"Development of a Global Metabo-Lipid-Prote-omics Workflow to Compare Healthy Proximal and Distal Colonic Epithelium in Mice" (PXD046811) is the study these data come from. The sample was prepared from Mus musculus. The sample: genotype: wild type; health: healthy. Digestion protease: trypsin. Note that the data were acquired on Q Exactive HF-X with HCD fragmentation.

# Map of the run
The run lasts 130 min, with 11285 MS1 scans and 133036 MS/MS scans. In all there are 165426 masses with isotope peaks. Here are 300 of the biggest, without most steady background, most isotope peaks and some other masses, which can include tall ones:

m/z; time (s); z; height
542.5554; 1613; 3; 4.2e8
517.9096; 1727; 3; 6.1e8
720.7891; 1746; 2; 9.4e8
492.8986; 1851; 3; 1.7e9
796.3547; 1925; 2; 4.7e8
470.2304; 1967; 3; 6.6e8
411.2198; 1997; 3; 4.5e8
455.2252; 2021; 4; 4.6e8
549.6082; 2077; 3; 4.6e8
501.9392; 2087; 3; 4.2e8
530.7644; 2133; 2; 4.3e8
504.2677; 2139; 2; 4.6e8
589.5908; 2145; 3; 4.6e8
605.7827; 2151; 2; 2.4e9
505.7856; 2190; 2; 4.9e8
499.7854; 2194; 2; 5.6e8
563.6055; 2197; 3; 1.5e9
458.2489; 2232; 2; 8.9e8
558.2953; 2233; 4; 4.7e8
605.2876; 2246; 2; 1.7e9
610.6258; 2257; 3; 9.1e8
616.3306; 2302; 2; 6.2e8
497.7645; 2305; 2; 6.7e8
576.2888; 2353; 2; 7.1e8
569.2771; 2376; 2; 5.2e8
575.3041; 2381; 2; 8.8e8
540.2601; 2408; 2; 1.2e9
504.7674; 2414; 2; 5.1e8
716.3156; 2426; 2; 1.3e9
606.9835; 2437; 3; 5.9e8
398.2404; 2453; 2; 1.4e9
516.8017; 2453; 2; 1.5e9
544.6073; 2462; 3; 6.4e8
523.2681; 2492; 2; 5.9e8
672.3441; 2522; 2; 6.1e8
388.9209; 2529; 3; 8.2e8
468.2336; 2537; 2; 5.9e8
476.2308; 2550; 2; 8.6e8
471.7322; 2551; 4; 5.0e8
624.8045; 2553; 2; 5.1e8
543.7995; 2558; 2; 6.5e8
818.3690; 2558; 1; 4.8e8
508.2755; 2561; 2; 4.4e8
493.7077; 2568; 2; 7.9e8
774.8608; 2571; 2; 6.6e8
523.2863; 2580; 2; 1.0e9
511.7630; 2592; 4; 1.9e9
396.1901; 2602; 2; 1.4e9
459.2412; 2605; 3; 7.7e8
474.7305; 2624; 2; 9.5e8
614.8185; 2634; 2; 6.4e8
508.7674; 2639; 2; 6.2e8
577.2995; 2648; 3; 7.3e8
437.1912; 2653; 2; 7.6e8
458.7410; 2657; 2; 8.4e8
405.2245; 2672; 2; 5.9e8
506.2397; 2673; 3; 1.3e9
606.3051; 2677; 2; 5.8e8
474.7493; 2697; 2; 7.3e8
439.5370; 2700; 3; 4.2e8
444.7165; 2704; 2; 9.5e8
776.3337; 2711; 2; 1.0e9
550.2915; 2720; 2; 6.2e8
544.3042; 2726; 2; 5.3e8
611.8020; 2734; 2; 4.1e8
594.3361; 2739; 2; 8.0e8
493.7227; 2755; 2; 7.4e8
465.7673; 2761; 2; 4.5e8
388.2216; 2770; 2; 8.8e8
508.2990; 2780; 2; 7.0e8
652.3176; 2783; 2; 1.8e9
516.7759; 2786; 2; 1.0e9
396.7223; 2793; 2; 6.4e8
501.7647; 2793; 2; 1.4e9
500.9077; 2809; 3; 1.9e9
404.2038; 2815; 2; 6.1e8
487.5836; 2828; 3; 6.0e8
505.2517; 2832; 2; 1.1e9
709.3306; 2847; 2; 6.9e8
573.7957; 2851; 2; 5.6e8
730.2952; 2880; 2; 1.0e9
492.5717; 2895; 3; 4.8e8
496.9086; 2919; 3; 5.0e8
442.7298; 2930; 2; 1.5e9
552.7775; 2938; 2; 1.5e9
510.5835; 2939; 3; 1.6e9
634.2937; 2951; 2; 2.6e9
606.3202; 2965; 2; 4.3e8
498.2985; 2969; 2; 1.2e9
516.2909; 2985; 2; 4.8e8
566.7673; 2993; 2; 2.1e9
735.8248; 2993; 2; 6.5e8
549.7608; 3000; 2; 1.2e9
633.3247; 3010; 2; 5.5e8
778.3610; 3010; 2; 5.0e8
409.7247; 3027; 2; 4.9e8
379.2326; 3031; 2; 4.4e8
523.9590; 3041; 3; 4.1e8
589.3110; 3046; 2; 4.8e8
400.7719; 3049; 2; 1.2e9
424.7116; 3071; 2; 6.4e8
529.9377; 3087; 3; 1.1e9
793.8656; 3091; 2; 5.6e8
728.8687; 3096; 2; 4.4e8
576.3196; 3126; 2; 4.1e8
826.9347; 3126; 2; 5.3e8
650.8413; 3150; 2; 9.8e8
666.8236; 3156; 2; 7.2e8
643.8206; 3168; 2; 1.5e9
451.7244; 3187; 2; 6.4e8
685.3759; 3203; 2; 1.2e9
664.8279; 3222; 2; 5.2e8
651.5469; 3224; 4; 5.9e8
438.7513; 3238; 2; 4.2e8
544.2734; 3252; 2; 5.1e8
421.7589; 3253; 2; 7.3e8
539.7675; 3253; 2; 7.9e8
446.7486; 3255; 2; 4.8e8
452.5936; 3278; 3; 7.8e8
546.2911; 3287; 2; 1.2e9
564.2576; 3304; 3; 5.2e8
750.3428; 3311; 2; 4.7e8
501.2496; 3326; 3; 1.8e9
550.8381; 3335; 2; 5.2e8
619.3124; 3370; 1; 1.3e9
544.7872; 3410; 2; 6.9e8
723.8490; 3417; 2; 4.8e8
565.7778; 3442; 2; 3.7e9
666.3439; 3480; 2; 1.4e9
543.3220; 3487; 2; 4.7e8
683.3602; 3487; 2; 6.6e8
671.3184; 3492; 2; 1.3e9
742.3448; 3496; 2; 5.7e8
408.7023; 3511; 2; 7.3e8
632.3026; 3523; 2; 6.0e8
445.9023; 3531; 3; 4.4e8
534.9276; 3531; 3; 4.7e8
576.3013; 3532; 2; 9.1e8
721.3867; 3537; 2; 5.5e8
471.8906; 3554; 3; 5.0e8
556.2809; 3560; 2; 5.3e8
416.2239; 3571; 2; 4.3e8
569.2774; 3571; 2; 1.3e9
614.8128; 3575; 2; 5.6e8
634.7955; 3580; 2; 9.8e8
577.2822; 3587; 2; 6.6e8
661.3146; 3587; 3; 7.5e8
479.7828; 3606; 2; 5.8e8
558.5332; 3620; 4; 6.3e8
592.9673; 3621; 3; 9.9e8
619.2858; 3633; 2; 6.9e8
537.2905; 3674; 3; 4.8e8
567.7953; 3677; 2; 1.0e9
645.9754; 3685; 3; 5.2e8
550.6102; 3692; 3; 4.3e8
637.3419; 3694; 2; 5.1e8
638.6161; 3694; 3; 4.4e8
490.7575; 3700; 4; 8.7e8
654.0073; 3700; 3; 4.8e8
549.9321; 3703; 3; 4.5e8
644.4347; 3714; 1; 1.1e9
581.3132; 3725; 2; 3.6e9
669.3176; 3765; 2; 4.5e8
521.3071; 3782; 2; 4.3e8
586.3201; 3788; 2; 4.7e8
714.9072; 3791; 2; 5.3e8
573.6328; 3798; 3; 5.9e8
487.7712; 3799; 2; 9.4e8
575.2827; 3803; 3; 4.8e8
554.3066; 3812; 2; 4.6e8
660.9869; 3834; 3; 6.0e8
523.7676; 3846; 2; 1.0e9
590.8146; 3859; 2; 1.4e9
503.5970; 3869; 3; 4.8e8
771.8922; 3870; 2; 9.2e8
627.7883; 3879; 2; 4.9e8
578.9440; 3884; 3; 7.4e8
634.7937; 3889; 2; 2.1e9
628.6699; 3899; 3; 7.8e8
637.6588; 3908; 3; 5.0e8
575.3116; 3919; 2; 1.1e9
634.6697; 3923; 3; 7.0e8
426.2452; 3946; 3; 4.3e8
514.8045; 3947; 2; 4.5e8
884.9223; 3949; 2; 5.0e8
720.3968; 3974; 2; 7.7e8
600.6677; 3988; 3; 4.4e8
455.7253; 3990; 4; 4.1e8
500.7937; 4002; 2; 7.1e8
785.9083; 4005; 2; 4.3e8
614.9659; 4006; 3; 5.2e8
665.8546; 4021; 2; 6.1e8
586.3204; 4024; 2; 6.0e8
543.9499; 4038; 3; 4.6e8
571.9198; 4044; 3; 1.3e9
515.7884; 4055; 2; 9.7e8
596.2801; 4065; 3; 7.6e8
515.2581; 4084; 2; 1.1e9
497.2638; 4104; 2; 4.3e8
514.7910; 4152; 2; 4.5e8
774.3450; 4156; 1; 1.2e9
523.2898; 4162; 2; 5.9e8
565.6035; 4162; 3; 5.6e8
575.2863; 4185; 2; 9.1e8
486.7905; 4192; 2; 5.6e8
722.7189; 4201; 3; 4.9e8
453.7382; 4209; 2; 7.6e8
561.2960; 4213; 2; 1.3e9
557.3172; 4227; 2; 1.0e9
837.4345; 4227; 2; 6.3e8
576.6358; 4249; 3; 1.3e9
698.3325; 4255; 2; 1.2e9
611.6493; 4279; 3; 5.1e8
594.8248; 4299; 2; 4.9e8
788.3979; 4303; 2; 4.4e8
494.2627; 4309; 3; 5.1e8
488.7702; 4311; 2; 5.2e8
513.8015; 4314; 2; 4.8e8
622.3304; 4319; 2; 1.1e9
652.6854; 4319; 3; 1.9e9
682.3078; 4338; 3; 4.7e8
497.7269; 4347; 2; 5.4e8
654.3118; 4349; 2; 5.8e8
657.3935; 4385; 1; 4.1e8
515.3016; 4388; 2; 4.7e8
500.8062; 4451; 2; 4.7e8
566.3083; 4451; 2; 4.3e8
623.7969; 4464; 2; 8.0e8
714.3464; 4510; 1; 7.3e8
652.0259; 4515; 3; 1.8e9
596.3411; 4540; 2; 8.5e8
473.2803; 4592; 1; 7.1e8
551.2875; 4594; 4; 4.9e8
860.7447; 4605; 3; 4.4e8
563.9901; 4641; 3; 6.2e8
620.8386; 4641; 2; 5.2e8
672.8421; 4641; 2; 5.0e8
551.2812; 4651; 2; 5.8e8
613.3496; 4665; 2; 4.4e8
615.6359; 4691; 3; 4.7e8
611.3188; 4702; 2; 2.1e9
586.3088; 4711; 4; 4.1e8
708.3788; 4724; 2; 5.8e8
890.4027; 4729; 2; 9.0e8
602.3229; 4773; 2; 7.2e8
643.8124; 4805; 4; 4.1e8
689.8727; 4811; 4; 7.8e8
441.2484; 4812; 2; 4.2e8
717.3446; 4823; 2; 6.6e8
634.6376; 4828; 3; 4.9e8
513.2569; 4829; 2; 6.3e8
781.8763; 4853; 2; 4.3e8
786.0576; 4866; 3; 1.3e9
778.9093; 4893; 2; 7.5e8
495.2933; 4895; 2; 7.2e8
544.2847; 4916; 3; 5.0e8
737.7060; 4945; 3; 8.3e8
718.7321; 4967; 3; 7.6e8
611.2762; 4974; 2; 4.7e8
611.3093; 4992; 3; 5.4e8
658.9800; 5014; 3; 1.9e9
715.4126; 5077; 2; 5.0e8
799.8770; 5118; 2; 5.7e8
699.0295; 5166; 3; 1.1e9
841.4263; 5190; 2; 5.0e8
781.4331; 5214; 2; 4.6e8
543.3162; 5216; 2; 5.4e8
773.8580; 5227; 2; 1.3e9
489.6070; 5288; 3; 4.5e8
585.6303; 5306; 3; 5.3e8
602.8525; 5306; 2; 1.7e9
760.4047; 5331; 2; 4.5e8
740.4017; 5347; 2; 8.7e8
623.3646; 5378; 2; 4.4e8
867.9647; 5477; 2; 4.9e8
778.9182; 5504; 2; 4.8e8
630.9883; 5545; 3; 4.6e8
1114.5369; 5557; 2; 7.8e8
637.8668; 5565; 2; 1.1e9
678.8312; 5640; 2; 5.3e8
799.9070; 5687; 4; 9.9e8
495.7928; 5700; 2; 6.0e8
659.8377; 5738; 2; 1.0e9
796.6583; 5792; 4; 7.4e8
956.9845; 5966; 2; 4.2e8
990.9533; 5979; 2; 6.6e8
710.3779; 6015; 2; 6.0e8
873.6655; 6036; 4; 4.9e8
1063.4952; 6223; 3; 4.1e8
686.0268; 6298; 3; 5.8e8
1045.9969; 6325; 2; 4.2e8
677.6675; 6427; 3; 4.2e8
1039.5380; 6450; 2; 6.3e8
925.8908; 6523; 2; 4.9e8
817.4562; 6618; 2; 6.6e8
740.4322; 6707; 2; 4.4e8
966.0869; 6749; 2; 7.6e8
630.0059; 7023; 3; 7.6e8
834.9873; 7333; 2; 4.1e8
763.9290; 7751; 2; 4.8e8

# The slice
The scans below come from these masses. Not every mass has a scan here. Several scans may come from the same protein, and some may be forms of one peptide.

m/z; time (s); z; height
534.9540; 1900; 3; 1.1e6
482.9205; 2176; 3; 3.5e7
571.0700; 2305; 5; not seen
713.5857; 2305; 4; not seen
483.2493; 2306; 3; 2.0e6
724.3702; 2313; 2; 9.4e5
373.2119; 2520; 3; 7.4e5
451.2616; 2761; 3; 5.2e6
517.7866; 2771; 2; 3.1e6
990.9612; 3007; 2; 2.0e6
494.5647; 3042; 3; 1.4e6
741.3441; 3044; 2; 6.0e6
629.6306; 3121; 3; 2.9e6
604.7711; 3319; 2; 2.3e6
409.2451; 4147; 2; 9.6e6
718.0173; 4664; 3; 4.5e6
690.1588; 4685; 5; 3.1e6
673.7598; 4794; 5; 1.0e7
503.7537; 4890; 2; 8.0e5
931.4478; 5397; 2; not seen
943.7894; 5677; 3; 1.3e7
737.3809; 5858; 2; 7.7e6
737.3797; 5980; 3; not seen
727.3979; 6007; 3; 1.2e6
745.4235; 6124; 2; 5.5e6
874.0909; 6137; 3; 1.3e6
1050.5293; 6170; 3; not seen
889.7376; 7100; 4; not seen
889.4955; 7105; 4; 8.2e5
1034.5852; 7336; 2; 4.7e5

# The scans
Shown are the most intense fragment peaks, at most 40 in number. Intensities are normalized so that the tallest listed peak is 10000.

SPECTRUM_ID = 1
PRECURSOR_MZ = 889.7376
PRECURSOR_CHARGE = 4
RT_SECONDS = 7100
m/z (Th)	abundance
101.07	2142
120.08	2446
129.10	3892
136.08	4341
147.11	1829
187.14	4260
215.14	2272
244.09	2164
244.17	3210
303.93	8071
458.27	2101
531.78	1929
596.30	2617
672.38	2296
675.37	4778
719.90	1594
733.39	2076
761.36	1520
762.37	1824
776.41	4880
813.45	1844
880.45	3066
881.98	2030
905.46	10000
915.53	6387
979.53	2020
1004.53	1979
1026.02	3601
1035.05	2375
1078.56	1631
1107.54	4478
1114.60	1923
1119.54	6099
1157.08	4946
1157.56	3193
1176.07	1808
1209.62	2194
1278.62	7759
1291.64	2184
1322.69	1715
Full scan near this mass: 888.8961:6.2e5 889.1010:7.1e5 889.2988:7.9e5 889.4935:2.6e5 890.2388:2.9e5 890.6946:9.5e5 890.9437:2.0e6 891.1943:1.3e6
Possible identities: {"TLTDLKLDYLDLYLIHWPQGLQPGKELFPK at M+1": "30%", "TLTDLKLDYLDLYLIHWPQGLQ[Deamidated]PGKELFPK": "10%", "TLTDLKLDYLDLYLIHWPQ[Deamidated]GLQPGKELFPK": "10%"}
Annotation for the first candidate:
- 915.53: y8
- 136.08: imm Y
- 187.14: a2
- 129.10: y1-H2O
- 244.17: y2
- 120.08: imm F
- 672.38: internal PGKELF
- 215.14: b2
- 101.07: imm Q
- 458.27: y8 2+
- 147.11: y1

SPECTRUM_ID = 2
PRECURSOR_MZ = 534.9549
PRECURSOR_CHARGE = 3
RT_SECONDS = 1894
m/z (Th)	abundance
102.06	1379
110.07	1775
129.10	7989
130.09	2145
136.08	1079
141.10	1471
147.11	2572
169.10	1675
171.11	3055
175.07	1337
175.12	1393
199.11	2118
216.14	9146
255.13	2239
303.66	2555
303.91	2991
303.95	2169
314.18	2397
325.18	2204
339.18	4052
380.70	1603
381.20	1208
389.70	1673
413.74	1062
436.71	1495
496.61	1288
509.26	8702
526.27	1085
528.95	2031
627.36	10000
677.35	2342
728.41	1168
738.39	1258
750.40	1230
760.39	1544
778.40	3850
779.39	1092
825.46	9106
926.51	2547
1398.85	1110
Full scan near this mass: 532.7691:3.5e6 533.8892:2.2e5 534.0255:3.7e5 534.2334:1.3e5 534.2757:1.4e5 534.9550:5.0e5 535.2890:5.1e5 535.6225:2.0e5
Possible identities: {"RHSQPATPTPLQNR": "99%"}
Annotation:
- 627.36: y5
- 825.46: y7
- 509.26: b4
- 339.18: b6 2+
- 778.40: b7
- 171.11: internal TP-CO
- 303.66: b5 2+
- 926.51: y8
- 314.18: y5 2+
- 677.35: b6
- 255.13: b4 2+
- 199.11: internal TP
- 528.95: prec-H2O 3+
- 110.07: imm H
- 169.10: internal PA
- 389.70: b7 2+
- 380.70: b7-H2O 2+
- 760.39: b7-H2O
- 141.10: internal PA-CO
- 175.12: y1
- 750.40: a7
- 728.41: y6

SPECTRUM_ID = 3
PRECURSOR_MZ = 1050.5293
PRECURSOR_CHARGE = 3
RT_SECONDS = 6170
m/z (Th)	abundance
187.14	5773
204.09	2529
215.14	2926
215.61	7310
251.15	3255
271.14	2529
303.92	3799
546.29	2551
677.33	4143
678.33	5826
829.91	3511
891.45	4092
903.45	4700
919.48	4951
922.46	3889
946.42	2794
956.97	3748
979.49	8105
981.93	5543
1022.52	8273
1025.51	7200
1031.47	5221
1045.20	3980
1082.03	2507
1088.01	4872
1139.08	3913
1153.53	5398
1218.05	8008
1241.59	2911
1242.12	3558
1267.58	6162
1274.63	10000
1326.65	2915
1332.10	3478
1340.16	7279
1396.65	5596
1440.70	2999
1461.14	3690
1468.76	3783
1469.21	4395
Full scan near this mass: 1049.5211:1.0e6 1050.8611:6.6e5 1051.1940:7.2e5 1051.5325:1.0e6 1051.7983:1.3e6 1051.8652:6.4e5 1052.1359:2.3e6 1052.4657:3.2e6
Possible identities: {"AAQAGVAVGDWVLNIDGENAGSLTHIEAQN[Deamidated]K": "20%", "AAQAGVAVGDWVLNIDGEN[Deamidated]AGSLTHIEAQNK": "15%", "AAQAGVAVGDWVLN[Deamidated]IDGENAGSLTHIEAQNK": "15%"}
Annotation for the first candidate:
- 1326.65: y25 2+
- 1241.59: y23 2+
- 271.14: b3

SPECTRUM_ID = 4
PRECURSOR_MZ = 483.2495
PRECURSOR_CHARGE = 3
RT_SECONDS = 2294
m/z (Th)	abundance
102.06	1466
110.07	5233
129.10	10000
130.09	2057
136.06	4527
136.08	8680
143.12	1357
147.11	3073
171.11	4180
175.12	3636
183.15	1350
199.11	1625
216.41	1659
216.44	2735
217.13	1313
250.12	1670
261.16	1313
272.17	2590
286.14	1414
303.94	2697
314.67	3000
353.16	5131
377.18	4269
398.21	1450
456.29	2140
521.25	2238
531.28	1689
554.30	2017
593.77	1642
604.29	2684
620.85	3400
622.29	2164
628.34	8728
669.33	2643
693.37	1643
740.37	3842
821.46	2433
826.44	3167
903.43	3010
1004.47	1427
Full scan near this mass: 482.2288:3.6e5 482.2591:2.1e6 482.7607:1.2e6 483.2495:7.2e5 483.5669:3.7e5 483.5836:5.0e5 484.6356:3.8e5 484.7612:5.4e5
Possible identities: {"HSQPATPTPLQN[Deamidated]R": "95%"}
Annotation:
- 628.34: y5
- 110.07: imm H
- 353.16: b3
- 175.12: y1
- 826.44: y7
- 314.67: y5 2+
- 604.29: b6-H2O
- 521.25: b5
- 622.29: b6
- 531.28: y4

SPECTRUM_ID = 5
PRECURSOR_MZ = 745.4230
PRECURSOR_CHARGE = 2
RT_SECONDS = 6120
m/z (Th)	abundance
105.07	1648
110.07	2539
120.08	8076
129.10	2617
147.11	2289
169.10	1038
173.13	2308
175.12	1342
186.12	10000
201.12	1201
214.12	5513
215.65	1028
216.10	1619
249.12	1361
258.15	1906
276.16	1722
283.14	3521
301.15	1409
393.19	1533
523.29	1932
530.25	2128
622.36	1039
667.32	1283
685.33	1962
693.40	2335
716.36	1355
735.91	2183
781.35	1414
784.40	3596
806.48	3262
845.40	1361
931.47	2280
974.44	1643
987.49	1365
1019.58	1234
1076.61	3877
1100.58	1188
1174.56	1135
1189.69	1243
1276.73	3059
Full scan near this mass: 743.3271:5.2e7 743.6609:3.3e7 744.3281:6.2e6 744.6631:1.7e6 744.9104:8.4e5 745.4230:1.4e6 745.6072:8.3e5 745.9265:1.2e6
Possible identities: {"NVSLGNVLAVAYAAK": "99%"}
Annotation:
- 186.12: a2
- 214.12: b2
- 1076.61: y11
- 283.14: b3-H2O
- 806.48: y8
- 1276.73: y13
- 129.10: y1-H2O
- 693.40: y7
- 147.11: y1
- 523.29: y5
- 258.15: internal SLG
- 301.15: b3
- 1189.69: y12
- 1019.58: y10
- 201.12: y2-NH3
- 622.36: y6
Probably mixed in: HAELSFVFLTDGVTGNDSLEESVHSMR, charge 4, m/z 745.11; its peaks: y1 175.12, y3 393.19, y4 530.25, b6 685.33, y6 716.36, b7 784.40, y7 845.40, b8 931.47, y8 974.44, y10 1174.56

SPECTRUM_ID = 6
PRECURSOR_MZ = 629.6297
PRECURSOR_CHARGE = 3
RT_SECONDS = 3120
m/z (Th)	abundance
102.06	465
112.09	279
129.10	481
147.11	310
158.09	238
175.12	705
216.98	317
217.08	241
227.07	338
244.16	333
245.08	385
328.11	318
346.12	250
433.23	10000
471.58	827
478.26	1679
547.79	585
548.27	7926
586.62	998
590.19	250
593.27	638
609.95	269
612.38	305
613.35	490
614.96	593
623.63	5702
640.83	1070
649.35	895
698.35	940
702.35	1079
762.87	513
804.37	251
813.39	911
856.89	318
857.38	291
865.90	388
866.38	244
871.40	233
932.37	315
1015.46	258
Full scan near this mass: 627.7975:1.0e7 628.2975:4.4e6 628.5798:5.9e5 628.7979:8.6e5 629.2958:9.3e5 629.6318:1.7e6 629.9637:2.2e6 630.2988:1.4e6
Possible identities: {"EDTEDWRPRPGTGQSR": "90%"}
Annotation:
- 548.27: y5
- 623.63: prec-H2O 3+
- 478.26: y9 2+
- 702.35: y7
- 640.83: y11-NH3 2+
- 586.62: y15 3+
- 698.35: y12-NH3 2+
- 813.39: y14-NH3 2+
- 649.35: y11 2+
- 175.12: y1
- 593.27: b9 2+
- 547.79: y10-NH3 2+
- 762.87: y13-NH3 2+
- 102.06: a1
- 245.08: b2
- 227.07: b2-H2O
- 328.11: b3-H2O
- 856.89: b15 2+
- 932.37: b7
- 112.09: imm R-NH3
- 346.12: b3
- 590.19: b5
- 217.08: a2
- 158.09: y1-NH3

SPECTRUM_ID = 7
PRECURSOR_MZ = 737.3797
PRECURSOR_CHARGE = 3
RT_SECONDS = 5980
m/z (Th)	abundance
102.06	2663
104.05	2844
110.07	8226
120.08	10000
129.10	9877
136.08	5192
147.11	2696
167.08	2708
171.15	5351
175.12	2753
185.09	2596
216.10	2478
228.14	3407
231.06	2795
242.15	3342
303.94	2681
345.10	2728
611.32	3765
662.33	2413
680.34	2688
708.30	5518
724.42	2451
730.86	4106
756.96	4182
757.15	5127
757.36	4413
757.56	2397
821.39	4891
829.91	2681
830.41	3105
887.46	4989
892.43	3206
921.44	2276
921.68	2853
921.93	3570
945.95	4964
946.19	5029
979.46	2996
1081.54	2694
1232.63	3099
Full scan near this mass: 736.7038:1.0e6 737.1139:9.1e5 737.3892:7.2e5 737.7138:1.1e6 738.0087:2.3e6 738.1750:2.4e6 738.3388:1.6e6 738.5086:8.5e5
Possible identities: {"QPHILLLDEATSALDTESEK": "90%"}
Annotation:
- 129.10: y1-H2O
- 110.07: imm H
- 708.30: y6
- 821.39: y7
- 892.43: y8
- 979.46: y9
- 147.11: y1
- 102.06: imm E

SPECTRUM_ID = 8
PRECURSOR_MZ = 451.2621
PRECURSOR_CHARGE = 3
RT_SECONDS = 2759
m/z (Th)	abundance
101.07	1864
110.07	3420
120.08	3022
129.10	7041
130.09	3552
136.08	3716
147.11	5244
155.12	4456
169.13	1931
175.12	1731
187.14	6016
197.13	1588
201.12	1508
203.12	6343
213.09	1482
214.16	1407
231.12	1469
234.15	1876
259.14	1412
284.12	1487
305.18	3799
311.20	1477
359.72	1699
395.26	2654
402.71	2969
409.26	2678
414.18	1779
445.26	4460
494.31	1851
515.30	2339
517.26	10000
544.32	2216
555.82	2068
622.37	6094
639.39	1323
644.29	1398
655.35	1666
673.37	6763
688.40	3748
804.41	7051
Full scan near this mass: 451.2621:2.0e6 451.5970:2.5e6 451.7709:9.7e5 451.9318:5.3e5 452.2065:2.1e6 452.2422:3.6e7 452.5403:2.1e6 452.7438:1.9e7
Possible identities: {"QLLRQPVPDASK": "99%"}
Annotation:
- 517.26: y5
- 129.10: y1-H2O
- 622.37: b5-NH3
- 147.11: y1
- 445.26: prec-H2O 3+
- 305.18: y3
- 130.09: y1-NH3
- 409.26: b7-H2O 2+
- 515.30: b9-H2O 2+
- 555.82: y10 2+
- 169.13: internal PV-CO
- 234.15: y2
- 101.07: a1
- 494.31: b4-NH3
- 359.72: b6-H2O 2+
- 197.13: internal PV
- 284.12: internal PDA
- 213.09: internal PD
- 311.20: b5-H2O 2+
- 259.14: y5 2+
- 214.16: a2
- 639.39: b5
Probably mixed in: VMEHFIK, charge 2, m/z 452.24; its peaks: b2 231.12, y4 544.32, b5 644.29, y5 673.37, y6 804.41

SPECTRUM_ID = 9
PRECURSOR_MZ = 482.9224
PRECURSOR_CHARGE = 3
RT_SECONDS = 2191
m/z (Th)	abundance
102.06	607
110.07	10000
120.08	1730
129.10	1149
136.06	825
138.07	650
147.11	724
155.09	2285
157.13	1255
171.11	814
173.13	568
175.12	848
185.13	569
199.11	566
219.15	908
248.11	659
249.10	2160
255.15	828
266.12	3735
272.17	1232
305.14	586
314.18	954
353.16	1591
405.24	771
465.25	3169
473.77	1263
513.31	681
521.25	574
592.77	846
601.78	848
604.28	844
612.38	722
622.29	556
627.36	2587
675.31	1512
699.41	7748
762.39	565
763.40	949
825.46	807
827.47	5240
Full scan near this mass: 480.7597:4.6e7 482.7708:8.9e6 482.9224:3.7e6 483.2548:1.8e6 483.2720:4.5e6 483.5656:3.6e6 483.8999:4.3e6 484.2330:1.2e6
Compared with scan 4, this peptide measures about 0.98 Da lighter. Recurring here: scan 4's b3, b5, b6 and y1. Shifted by that mass, divided by the ion's charge: scan 4's y5 to 627.36, y5 2+ to 314.18, y7 to 825.46.
Possible identities: {"HSQPATPTPLQNR": "65%", "HQSPATPTPLQNR": "25%"}
Annotation for the first candidate:
- 110.07: imm H
- 627.36: y5
- 353.16: b3
- 314.18: y5 2+
- 175.12: y1
- 604.28: b6-H2O
- 825.46: y7
- 521.25: b5
- 622.29: b6
Probably mixed in: HQSVQLPR, charge 2, m/z 482.77; its peaks: b2 266.12, y2 272.17, y4 513.31, y5 612.38, y6 699.41, y7 827.47

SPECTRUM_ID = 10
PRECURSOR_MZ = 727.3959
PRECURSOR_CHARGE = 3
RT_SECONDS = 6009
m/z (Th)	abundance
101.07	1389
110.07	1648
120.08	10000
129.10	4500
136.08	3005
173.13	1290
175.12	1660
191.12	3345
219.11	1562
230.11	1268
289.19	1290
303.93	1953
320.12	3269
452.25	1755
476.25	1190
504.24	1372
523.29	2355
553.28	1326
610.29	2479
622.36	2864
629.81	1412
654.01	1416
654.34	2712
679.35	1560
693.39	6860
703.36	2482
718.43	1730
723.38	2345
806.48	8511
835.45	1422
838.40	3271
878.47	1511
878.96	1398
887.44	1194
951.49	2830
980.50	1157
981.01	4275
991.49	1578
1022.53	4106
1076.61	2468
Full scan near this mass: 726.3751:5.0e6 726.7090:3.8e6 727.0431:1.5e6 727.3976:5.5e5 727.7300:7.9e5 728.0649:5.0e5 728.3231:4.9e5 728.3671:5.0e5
Compared with scan 5, this peptide measures about 690.33 Da heavier. The peaks in common include scan 5's y5, y6, y7, y8 and y11. Shifted by that mass: that scan's b3 to 991.49 (b9 here).
Possible identities: {"QTEGFKNVSLGNVLAVAYAAK": "90%"}
Annotation:
- 120.08: imm F
- 806.48: y8
- 693.39: y7
- 129.10: y1-H2O
- 136.08: imm Y
- 622.36: y6
- 1076.61: y11
- 523.29: y5
- 452.25: y4
- 991.49: b9
- 679.35: b13-NH3 2+
- 629.81: b12-NH3 2+
- 101.07: a1
- 289.19: y3
- 230.11: b2
Probably mixed in: GDFIALDLGGSSFR, charge 2, m/z 727.87; its peaks: y1 175.12, b3 320.12, b5 504.24, y6 610.29, y7 723.38, y8 838.40, y9 951.49, y10 1022.53

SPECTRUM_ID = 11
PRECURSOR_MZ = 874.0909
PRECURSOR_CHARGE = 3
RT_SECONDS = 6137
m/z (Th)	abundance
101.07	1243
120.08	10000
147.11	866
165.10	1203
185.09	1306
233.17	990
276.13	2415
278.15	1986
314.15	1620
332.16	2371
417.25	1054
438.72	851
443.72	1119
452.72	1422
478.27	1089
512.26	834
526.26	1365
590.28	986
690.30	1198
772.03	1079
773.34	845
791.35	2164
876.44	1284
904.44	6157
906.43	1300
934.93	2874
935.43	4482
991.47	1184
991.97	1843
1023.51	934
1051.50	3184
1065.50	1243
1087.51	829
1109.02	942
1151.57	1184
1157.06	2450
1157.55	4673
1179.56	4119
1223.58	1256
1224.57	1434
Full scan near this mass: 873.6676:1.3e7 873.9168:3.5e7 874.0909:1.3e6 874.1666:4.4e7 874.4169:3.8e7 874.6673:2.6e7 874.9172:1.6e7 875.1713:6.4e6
Possible identities: not identified

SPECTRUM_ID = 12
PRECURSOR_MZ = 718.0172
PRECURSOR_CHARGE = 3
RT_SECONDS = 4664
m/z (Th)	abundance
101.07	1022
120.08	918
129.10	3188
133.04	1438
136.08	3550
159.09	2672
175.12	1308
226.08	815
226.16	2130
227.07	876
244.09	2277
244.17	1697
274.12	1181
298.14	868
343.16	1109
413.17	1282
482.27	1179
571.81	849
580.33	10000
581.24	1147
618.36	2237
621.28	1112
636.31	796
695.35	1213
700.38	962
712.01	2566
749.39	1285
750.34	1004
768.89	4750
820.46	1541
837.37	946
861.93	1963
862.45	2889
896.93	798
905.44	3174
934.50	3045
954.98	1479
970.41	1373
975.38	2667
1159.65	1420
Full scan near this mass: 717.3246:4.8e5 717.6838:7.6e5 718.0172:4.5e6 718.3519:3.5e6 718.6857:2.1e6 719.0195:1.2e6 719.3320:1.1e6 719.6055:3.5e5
Possible identities: {"QDVSWFDDPKNTTGALTTR": "99%"}
Annotation:
- 580.33: y11 2+
- 768.89: y14 2+
- 905.44: y16 2+
- 934.50: y9
- 159.09: imm W
- 975.38: b8-H2O
- 712.01: prec-H2O 3+
- 244.09: b2
- 618.36: y6
- 226.16: internal PK
- 861.93: y15 2+
- 820.46: y8
- 954.98: y17 2+
- 1159.65: y11
- 175.12: y1
- 413.17: b4-NH3
- 695.35: y13 2+
- 274.12: internal SW
- 343.16: b3
- 101.07: a1
- 120.08: imm F
- 227.07: b2-NH3
- 571.81: y11-NH3 2+
- 226.08: b2-H2O
- 896.93: y16-NH3 2+

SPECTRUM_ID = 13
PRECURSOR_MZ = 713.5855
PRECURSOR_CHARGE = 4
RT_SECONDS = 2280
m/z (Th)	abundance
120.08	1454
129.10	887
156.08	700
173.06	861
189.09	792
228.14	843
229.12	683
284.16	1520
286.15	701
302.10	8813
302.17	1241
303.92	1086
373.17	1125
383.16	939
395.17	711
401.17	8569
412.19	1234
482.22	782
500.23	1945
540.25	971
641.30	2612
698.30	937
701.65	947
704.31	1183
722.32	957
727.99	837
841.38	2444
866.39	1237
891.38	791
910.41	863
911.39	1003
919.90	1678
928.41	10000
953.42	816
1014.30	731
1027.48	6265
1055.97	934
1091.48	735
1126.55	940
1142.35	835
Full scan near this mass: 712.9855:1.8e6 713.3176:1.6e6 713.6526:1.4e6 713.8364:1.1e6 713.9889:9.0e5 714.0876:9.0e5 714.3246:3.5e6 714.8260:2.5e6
Possible identities: {"TSIVQAAAGGGTGGGSNNGKTPVC[Carbamidomethyl]HQC[Carbamidomethyl]HK": "60%"}
Annotation:
- 284.16: b3-H2O
- 302.17: b3
- 129.10: y1-H2O
- 910.41: y17-H2O 2+
- 189.09: b2

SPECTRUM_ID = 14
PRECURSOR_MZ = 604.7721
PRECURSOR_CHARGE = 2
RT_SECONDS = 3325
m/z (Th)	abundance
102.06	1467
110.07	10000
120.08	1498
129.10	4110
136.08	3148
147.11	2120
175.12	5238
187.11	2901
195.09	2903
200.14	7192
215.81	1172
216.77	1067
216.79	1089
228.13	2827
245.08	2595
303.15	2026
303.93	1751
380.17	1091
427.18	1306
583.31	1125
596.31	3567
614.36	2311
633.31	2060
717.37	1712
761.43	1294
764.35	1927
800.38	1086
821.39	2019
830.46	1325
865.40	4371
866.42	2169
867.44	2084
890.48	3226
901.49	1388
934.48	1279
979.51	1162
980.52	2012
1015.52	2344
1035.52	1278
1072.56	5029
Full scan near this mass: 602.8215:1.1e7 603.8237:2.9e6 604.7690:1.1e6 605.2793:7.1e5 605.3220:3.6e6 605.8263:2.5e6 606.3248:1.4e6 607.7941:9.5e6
Possible identities: {"EDVTMDEIEK": "99%"}
Annotation:
- 865.40: y7
- 129.10: y1-H2O
- 245.08: b2
- 147.11: y1
- 633.31: y5
- 764.35: y6
- 102.06: a1
- 427.18: b4-H2O
Probably mixed in: HGNALWLNER, charge 2, m/z 605.31; its peaks: y1 175.12, b2 195.09, b4 380.17, y5 717.37, y7 901.49, y9 1072.56

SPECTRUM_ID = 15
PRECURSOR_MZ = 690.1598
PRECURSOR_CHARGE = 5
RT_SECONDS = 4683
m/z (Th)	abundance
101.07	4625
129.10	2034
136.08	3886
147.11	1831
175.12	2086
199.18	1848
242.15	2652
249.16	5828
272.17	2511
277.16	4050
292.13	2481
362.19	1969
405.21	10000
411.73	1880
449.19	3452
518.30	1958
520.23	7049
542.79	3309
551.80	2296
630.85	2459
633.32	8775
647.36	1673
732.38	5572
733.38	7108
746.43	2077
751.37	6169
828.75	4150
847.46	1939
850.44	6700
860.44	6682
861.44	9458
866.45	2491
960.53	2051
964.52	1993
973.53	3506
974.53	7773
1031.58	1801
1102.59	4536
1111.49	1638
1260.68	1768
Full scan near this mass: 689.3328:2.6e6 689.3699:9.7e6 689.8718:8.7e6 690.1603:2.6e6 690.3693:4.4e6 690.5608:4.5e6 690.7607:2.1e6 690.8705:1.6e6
Possible identities: {"LQGHTDVVISTAC[Carbamidomethyl]HPTENIIASAALENDKTIK": "90%"}
Annotation:
- 850.44: b8
- 751.37: b7
- 101.07: imm Q
- 828.75: y23 3+
- 242.15: b2
- 866.45: y24 3+
- 630.85: y12 2+
- 960.53: y8
- 129.10: y1-H2O
- 964.52: y18 2+
- 847.46: y7
- 147.11: y1
- 1031.58: y9
- 1260.68: y12
Probably mixed in: IYQLQVLANC[Carbamidomethyl]R, charge 2, m/z 689.37; its peaks: y1 175.12, b2 277.16, b3 405.21, y3 449.19, b4 518.30, y4 520.23, y5 633.32, y6 732.38, y7 860.44, y8 973.53

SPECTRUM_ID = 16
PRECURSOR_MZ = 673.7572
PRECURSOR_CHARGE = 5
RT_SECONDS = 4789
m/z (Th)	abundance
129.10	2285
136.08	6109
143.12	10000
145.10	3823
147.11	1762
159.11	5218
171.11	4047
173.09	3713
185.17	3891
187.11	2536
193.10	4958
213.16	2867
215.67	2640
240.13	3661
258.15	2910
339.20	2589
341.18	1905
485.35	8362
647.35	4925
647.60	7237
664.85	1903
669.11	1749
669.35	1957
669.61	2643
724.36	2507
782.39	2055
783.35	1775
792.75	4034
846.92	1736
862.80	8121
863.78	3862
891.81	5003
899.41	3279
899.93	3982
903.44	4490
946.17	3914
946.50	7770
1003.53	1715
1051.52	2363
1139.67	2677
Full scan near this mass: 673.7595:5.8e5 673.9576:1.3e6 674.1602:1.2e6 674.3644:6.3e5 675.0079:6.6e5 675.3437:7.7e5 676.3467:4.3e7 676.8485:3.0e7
Possible identities: {"GISVTAYSPLGSPDRPSAKPEDPSLLEDPKIK": "90%"}
Annotation:
- 143.12: a2
- 485.35: y4
- 862.80: y24 3+
- 946.50: y26 3+ 13C
- 136.08: imm Y
- 159.11: internal SV-CO
- 891.81: y25 3+
- 171.11: b2
- 792.75: y22 3+
- 946.17: y26 3+
- 145.10: internal TA-CO
- 173.09: internal TA
- 240.13: b3-H2O
- 258.15: b3
- 1139.67: y10
- 339.20: b4-H2O
- 187.11: internal SV
- 129.10: y1-H2O
- 341.18: internal DPK
- 147.11: y1
- 1003.53: y28 3+

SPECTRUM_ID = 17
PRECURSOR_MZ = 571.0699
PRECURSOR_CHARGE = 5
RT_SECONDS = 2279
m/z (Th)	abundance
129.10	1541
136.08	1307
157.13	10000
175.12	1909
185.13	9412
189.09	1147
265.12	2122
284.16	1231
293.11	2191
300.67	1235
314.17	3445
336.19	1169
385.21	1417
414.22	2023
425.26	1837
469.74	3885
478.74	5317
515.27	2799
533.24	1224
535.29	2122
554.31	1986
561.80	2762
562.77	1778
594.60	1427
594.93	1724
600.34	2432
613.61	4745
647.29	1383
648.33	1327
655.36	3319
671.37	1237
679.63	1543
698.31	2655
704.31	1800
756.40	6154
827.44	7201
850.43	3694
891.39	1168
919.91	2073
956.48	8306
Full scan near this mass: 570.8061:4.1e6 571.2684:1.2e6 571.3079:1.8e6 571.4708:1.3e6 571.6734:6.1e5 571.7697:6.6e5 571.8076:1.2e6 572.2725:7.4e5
Possible identities: {"TSIVQAAAGGGTGGGSNNGKTPVC[Carbamidomethyl]HQC[Carbamidomethyl]HK": "60%"}
Annotation:
- 600.34: b6
- 129.10: y1-H2O
- 671.37: b7
- 284.16: b3-H2O
- 533.24: y8 2+
- 189.09: b2

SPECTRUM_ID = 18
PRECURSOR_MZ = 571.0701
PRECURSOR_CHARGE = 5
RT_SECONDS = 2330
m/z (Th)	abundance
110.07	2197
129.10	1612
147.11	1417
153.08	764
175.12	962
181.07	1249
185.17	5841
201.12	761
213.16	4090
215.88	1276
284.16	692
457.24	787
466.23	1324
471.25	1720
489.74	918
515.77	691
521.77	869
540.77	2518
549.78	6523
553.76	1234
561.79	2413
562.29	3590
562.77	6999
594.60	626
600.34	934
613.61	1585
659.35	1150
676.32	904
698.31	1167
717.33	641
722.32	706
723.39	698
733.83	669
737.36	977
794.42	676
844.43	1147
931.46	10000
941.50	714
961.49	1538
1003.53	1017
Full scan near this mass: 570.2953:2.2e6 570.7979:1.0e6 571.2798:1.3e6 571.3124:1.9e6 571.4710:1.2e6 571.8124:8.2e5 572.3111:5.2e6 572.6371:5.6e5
Possible identities: {"TSIVQAAAGGGTGGGSNNGKTPVC[Carbamidomethyl]HQC[Carbamidomethyl]HK": "60%"}
Annotation:
- 110.07: imm H
- 129.10: y1-H2O
- 147.11: y1
- 600.34: b6
- 676.32: y11 2+
- 284.16: b3-H2O

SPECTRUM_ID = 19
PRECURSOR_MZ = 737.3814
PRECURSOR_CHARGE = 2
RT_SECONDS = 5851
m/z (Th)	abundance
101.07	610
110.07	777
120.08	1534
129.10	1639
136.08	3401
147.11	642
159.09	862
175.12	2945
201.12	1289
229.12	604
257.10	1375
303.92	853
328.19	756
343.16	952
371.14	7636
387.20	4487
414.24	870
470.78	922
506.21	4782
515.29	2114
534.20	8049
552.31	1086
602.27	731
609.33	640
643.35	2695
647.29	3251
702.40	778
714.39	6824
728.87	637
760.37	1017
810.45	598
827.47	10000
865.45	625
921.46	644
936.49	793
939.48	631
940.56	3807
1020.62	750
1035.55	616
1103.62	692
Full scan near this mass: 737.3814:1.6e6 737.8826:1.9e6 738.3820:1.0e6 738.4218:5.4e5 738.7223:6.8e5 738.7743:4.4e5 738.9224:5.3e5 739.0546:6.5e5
Possible identities: {"C[Pyro-carbamidomethyl]LNYILAQKPDR": "75%"}
Annotation:
- 827.47: y7
- 534.20: b4
- 371.14: b3
- 714.39: y6
- 506.21: a4
- 387.20: y3
- 940.56: y8
- 136.08: imm Y
- 647.29: b5
- 175.12: y1
- 643.35: y5
- 515.29: y4
- 257.10: b2
- 552.31: y9 2+
- 760.37: b6
- 470.78: y8 2+
- 414.24: y7 2+
- 1103.62: y9
- 609.33: y10 2+
- 728.87: prec-NH3 2+
- 101.07: imm Q
- 810.45: y7-NH3

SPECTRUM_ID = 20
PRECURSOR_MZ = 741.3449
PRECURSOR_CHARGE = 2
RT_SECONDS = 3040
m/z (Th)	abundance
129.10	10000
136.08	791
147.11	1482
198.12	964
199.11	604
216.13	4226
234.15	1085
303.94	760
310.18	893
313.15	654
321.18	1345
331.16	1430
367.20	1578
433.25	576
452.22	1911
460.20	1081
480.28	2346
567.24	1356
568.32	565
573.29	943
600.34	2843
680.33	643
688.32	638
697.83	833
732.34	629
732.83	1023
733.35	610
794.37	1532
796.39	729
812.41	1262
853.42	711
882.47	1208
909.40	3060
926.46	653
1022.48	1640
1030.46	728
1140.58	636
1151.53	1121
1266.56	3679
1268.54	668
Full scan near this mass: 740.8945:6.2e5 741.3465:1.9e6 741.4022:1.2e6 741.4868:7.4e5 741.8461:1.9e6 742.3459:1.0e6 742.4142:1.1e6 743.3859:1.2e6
Possible identities: {"SKDEIDNLDMSSK": "99%"}
Annotation:
- 129.10: y1-H2O
- 216.13: b2
- 1266.56: y11
- 909.40: y8
- 452.22: y4
- 1022.48: y9
- 794.37: y7
- 147.11: y1
- 331.16: b3
- 567.24: y5
- 321.18: y3
- 1151.53: y10
- 234.15: y2
- 460.20: b4
- 732.83: prec-NH3 2+
- 198.12: b2-H2O
- 573.29: b5
- 697.83: y12 2+
- 1030.46: b9
- 313.15: b3-H2O
- 680.33: y6
- 688.32: b6
- 732.34: prec-H2O 2+
- 199.11: b2-NH3

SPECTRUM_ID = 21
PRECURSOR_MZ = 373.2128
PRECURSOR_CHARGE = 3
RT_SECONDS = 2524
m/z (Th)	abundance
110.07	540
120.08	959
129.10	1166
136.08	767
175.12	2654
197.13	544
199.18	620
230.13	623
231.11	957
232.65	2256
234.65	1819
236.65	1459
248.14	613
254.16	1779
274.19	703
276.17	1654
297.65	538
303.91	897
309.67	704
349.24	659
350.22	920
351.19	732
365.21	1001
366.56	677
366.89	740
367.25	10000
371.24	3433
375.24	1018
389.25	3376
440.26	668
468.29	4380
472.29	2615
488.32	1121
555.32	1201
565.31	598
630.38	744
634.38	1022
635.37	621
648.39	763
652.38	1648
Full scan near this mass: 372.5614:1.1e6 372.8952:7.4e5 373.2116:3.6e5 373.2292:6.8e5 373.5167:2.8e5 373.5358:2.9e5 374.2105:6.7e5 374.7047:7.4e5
Possible identities: {"PDKTSTVLTR": "80%"}
Annotation:
- 371.24: y3-H2O
- 389.25: y3
- 175.12: y1
- 276.17: y2
- 488.32: y4

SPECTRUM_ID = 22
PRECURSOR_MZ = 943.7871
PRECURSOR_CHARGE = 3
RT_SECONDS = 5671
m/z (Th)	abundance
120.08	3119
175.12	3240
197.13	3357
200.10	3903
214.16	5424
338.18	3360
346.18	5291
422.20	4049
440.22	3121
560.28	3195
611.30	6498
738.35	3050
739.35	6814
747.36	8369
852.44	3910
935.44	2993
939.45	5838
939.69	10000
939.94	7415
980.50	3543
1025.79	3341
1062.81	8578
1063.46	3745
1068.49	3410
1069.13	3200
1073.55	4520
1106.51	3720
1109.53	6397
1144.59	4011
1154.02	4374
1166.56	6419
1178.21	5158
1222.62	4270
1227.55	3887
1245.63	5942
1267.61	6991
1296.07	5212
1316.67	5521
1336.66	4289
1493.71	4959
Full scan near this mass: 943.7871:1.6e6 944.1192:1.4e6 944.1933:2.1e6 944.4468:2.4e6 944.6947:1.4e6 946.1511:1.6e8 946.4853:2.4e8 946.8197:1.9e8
Possible identities: {"GAFNFDKETVINPETGEQIQSWYR": "90%"}
Annotation:
- 747.36: y12 2+
- 1267.61: y10
- 739.35: y5
- 611.30: y4
- 1166.56: y9
- 1109.53: b10
- 1493.71: y12
- 1336.66: b12
- 1222.62: b11
- 852.44: y6
- 980.50: y7
- 338.18: y2
- 175.12: y1
- 120.08: imm F
- 738.35: y12-H2O 2+
Probably mixed in: AQEQLATALQNLEEAEK, charge 2, m/z 943.48; its peaks: b2 200.10, y9 1073.55, y10 1144.59, y11 1245.63, y12 1316.67

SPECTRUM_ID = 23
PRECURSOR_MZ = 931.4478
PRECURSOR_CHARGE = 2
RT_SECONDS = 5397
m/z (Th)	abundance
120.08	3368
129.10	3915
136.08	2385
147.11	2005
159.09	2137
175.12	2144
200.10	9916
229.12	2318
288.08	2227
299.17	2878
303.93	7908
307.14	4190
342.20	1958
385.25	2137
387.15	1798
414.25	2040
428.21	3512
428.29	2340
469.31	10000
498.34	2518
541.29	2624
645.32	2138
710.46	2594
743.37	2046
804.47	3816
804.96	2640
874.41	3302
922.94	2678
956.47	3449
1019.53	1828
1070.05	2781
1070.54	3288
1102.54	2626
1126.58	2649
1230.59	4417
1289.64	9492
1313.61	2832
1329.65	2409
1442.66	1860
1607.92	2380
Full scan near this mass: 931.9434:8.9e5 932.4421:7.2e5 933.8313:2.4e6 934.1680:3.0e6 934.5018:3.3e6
Possible identities: {"LRDEELAELEDELC[Carbamidomethyl]K": "90%"}
Annotation:
- 307.14: y2
- 129.10: y1-H2O
- 956.47: b8
- 922.94: prec-NH3 2+
- 147.11: y1
- 1442.66: b12
Probably mixed in: DDGVFVQEVMQNSPAAR, charge 2, m/z 931.94; its peaks: y1 175.12, b3 288.08, b4 387.15, y4 414.25, y8 874.41, y10 1102.54, y11 1230.59

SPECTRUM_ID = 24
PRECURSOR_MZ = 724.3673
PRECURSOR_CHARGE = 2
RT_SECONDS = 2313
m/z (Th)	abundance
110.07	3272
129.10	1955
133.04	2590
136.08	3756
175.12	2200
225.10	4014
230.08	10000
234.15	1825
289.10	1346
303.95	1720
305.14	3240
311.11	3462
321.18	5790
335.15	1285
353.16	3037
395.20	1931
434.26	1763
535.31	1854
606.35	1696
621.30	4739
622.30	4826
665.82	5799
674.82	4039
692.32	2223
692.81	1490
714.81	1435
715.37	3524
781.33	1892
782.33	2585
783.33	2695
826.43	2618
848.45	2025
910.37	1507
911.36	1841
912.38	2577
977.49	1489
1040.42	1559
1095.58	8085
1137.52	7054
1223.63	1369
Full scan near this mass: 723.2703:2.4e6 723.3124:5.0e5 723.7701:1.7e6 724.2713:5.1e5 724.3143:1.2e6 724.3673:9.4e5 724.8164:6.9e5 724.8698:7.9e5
Possible identities: {"HSQPATPTPLQN[Deamidated]R": "50%", "HSQPATPTPLQ[Deamidated]NR": "10%"}
Annotation for the first candidate:
- 1095.58: y10
- 622.30: b6
- 225.10: b2
- 715.37: prec-H2O 2+
- 110.07: imm H
- 353.16: b3
- 826.43: y7
- 175.12: y1
- 1223.63: y11
- 335.15: b3-H2O

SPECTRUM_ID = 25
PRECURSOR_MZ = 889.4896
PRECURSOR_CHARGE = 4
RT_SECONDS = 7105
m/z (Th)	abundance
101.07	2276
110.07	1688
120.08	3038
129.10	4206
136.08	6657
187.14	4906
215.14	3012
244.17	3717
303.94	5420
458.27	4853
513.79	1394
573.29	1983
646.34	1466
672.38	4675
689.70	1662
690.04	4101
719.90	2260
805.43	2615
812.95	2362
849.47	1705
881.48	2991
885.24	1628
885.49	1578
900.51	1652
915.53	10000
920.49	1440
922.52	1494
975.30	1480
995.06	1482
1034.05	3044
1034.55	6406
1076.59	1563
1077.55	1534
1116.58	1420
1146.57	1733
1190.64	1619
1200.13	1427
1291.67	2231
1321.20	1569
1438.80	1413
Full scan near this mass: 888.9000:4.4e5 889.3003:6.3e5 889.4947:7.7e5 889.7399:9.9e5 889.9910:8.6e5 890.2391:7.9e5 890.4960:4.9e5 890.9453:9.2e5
Possible identities: {"TLTDLKLDYLDLYLIHWPQGLQPGKELFPK": "90%"}
Annotation:
- 915.53: y8
- 136.08: imm Y
- 187.14: a2
- 458.27: y8 2+
- 672.38: internal PGKELF
- 129.10: y1-H2O
- 244.17: y2
- 120.08: imm F
- 215.14: b2
- 881.48: y15 2+
- 812.95: y14 2+
- 101.07: imm Q
- 719.90: y13 2+
- 1291.67: b11
- 110.07: imm H
- 900.51: b8
- 885.24: prec-NH3 4+
- 885.49: prec-NH3 4+ 13C
- 646.34: b11 2+
- 1200.13: b20 2+
- 1438.80: y13
- 513.79: y9-NH3 2+

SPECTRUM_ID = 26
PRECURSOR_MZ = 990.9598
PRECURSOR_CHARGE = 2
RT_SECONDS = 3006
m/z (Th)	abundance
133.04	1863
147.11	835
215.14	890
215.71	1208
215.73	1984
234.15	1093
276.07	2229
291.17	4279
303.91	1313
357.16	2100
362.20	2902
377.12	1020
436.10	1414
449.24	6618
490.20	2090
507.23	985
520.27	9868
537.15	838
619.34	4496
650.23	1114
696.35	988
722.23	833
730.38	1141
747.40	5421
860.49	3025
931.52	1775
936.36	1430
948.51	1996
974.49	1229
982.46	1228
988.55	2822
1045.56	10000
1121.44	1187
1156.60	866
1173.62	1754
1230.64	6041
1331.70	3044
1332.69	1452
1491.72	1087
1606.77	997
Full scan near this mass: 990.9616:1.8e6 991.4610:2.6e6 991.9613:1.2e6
Possible identities: {"LTC[Carbamidomethyl]DC[Carbamidomethyl]TGQGGAIQVASAGSK": "99%"}
Annotation:
- 1045.56: y12
- 520.27: y6
- 449.24: y5
- 1230.64: y14
- 747.40: y8
- 619.34: y7
- 291.17: y3
- 1331.70: y15
- 860.49: y9
- 362.20: y4
- 988.55: y11
- 276.07: internal C[Carbamidomethyl]D
- 357.16: b3-H2O
- 490.20: b4
- 133.04: imm C(cam)
- 931.52: y10
- 1173.62: y13
- 936.36: b8
- 436.10: internal C[Carbamidomethyl]DC[Carbamidomethyl]
- 982.46: prec-NH3 2+
- 1121.44: b11
- 730.38: y8-NH3
- 650.23: b5
- 234.15: y2
- 1491.72: y16
- 377.12: internal TC[Carbamidomethyl]D
- 1606.77: y17
- 215.14: b2
- 1156.60: y13-NH3
- 147.11: y1

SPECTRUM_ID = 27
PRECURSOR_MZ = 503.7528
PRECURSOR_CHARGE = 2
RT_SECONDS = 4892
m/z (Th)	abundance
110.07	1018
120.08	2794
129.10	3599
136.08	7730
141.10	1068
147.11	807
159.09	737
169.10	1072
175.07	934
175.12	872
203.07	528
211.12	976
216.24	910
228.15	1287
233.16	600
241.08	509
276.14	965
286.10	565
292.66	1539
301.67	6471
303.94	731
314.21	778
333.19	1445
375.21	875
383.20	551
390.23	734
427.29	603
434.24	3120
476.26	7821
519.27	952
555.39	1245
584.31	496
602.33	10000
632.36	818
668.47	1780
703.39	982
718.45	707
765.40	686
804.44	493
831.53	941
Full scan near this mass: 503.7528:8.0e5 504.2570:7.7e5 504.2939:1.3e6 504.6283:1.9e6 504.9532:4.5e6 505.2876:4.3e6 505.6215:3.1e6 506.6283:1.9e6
Possible identities: {"DSTALWWK": "90%"}
Annotation:
- 129.10: y1-H2O
- 333.19: y2
- 703.39: y5
- 519.27: y3
- 175.07: a2
- 632.36: y4
- 147.11: y1
- 159.09: imm W
- 286.10: b3-H2O
- 203.07: b2
- 804.44: y6

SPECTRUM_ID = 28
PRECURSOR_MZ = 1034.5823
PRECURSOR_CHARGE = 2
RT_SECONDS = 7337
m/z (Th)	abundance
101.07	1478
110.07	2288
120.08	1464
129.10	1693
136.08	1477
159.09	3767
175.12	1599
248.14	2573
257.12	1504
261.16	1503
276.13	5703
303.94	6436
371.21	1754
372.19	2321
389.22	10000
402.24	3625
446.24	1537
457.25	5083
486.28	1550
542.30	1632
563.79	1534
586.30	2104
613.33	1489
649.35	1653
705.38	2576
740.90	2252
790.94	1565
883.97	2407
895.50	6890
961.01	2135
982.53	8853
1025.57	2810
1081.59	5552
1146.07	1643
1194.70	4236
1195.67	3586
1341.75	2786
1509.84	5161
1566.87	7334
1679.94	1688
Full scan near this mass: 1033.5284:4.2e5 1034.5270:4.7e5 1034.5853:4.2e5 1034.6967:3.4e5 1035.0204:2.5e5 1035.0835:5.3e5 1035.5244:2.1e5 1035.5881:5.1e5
Possible identities: {"QFLLGPAFLVSPVLEPNAR": "99%"}
Annotation:
- 389.22: b3
- 982.53: y9
- 1566.87: y15
- 895.50: y8
- 276.13: b2
- 1081.59: y10
- 1509.84: y14
- 457.25: y4
- 1194.70: y11
- 1025.57: prec-H2O 2+
- 1341.75: y12
- 248.14: a2
- 372.19: b3-NH3
- 586.30: y5
- 371.21: b3-H2O
- 1679.94: y16
- 542.30: b5-NH3
- 175.12: y1
- 261.16: internal FL
- 101.07: a1
- 120.08: imm F

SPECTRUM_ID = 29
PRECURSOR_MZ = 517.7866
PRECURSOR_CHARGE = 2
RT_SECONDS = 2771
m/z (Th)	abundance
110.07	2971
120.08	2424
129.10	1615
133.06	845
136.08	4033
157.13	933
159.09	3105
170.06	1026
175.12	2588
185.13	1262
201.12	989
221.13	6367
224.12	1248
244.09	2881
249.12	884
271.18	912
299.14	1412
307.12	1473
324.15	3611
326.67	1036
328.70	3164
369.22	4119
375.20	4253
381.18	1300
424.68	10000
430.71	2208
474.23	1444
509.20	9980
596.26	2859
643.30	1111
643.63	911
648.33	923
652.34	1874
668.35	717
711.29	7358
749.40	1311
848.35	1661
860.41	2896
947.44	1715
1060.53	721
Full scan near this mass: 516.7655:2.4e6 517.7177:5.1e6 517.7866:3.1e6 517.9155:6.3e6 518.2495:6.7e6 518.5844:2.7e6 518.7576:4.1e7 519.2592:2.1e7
Possible identities: {"ALTPPADPPR": "99%"}
Annotation:
- 375.20: y7 2+
- 369.22: y3
- 175.12: y1
- 652.34: y6
- 749.40: y7
- 185.13: b2
- 326.67: y6 2+
- 157.13: a2
- 648.33: b7-H2O

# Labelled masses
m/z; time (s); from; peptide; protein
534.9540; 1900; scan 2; RHSQPATPTPLQNR; Pdlim7
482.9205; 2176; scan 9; HSQPATPTPLQNR (uncertain); Pdlim7, if the peptide is right
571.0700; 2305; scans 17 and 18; TSIVQAAAGGGTGGGSNNGKTPVC[Carbamidomethyl]HQC[Carbamidomethyl]HK (uncertain); Pdlim7, if the peptide is right
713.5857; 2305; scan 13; TSIVQAAAGGGTGGGSNNGKTPVC[Carbamidomethyl]HQC[Carbamidomethyl]HK (uncertain); Pdlim7, if the peptide is right
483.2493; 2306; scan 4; HSQPATPTPLQN[Deamidated]R; Pdlim7
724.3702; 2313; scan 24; HSQPATPTPLQN[Deamidated]R (only a guess); Pdlim7, if the peptide is right
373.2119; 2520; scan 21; PDKTSTVLTR (uncertain); Pdlim7, if the peptide is right
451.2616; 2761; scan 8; QLLRQPVPDASK; Pdlim7
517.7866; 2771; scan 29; ALTPPADPPR; Pdlim7
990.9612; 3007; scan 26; LTC[Carbamidomethyl]DC[Carbamidomethyl]TGQGGAIQVASAGSK; Tradd
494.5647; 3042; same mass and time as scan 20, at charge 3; SKDEIDNLDMSSK; Abcb1a
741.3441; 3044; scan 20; SKDEIDNLDMSSK; Abcb1a
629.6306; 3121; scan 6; EDTEDWRPRPGTGQSR; Pdlim7
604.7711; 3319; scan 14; EDVTMDEIEK; Abcb1a (or a close relative)
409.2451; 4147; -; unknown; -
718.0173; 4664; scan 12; QDVSWFDDPKNTTGALTTR; Abcb1a
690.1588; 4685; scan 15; LQGHTDVVISTAC[Carbamidomethyl]HPTENIIASAALENDKTIK; Wdr5
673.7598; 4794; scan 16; GISVTAYSPLGSPDRPSAKPEDPSLLEDPKIK; Akr1b8
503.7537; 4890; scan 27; DSTALWWK; Mgam
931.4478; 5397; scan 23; LRDEELAELEDELC[Carbamidomethyl]K; Tradd
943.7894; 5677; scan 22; GAFNFDKETVINPETGEQIQSWYR; Dpp3
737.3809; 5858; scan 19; C[Pyro-carbamidomethyl]LNYILAQKPDR (uncertain); Tradd, if the peptide is right
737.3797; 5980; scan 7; QPHILLLDEATSALDTESEK; Abcb1a (or a close relative)
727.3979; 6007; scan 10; QTEGFKNVSLGNVLAVAYAAK; Dpp3
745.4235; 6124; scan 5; NVSLGNVLAVAYAAK; Dpp3
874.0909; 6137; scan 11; unknown; -
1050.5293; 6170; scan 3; AAQAGVAVGDWVLNIDGENAGSLTHIEAQN[Deamidated]K (only a guess); Pdlim7, if the peptide is right
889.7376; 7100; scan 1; TLTDLKLDYLDLYLIHWPQGLQPGKELFPK at M+1 (only a guess); Akr1b8, if the peptide is right
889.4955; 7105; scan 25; TLTDLKLDYLDLYLIHWPQGLQPGKELFPK; Akr1b8
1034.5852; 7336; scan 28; QFLLGPAFLVSPVLEPNAR; Mgam

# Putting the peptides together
- Scans 2, 4, 6, 8 and 29: 5 peptides of PDZ and LIM domain protein 7 (Pdlim7, Q3TJD7). These scans cover residues 94-103, 134-145, 150-165 and 245-258 of its 457 residues. Scans 3, 9, 13, 17, 18, 21 and 24 may belong here too.
- Scans 5, 10 and 22: 3 peptides of Dipeptidyl peptidase 3 (Dpp3, Q99KK7). These scans cover residues 400-420 and 467-490 of its 738 residues.
- Scans 7, 12, 14 and 20: 4 peptides of ATP-dependent translocase ABCB1 (Abcb1a, P21447). These scans cover residues 489-498, 640-652, 795-813 and 1189-1208 of its 1276 residues. 2 of the peptides could also come from a close relative.
- Scans 16 and 25: 2 peptides of Aldose reductase-related protein 2 (Akr1b8, P45377). These scans cover residues 96-125 and 204-235 of its 316 residues. Scan 1 may belong here too.
- Scans 23 and 26: 2 peptides of Tumor necrosis factor receptor type 1-associated DEATH domain protein (Tradd, Q3U0V2). These scans cover residues 147-181 of its 310 residues. Scan 19 may belong here too.
- Scans 27 and 28: 2 peptides of Sucrase-isomaltase, intestinal (Mgam, A0A571BF69). These scans cover residues 1362-1369 and 1627-1645 of its 3616 residues.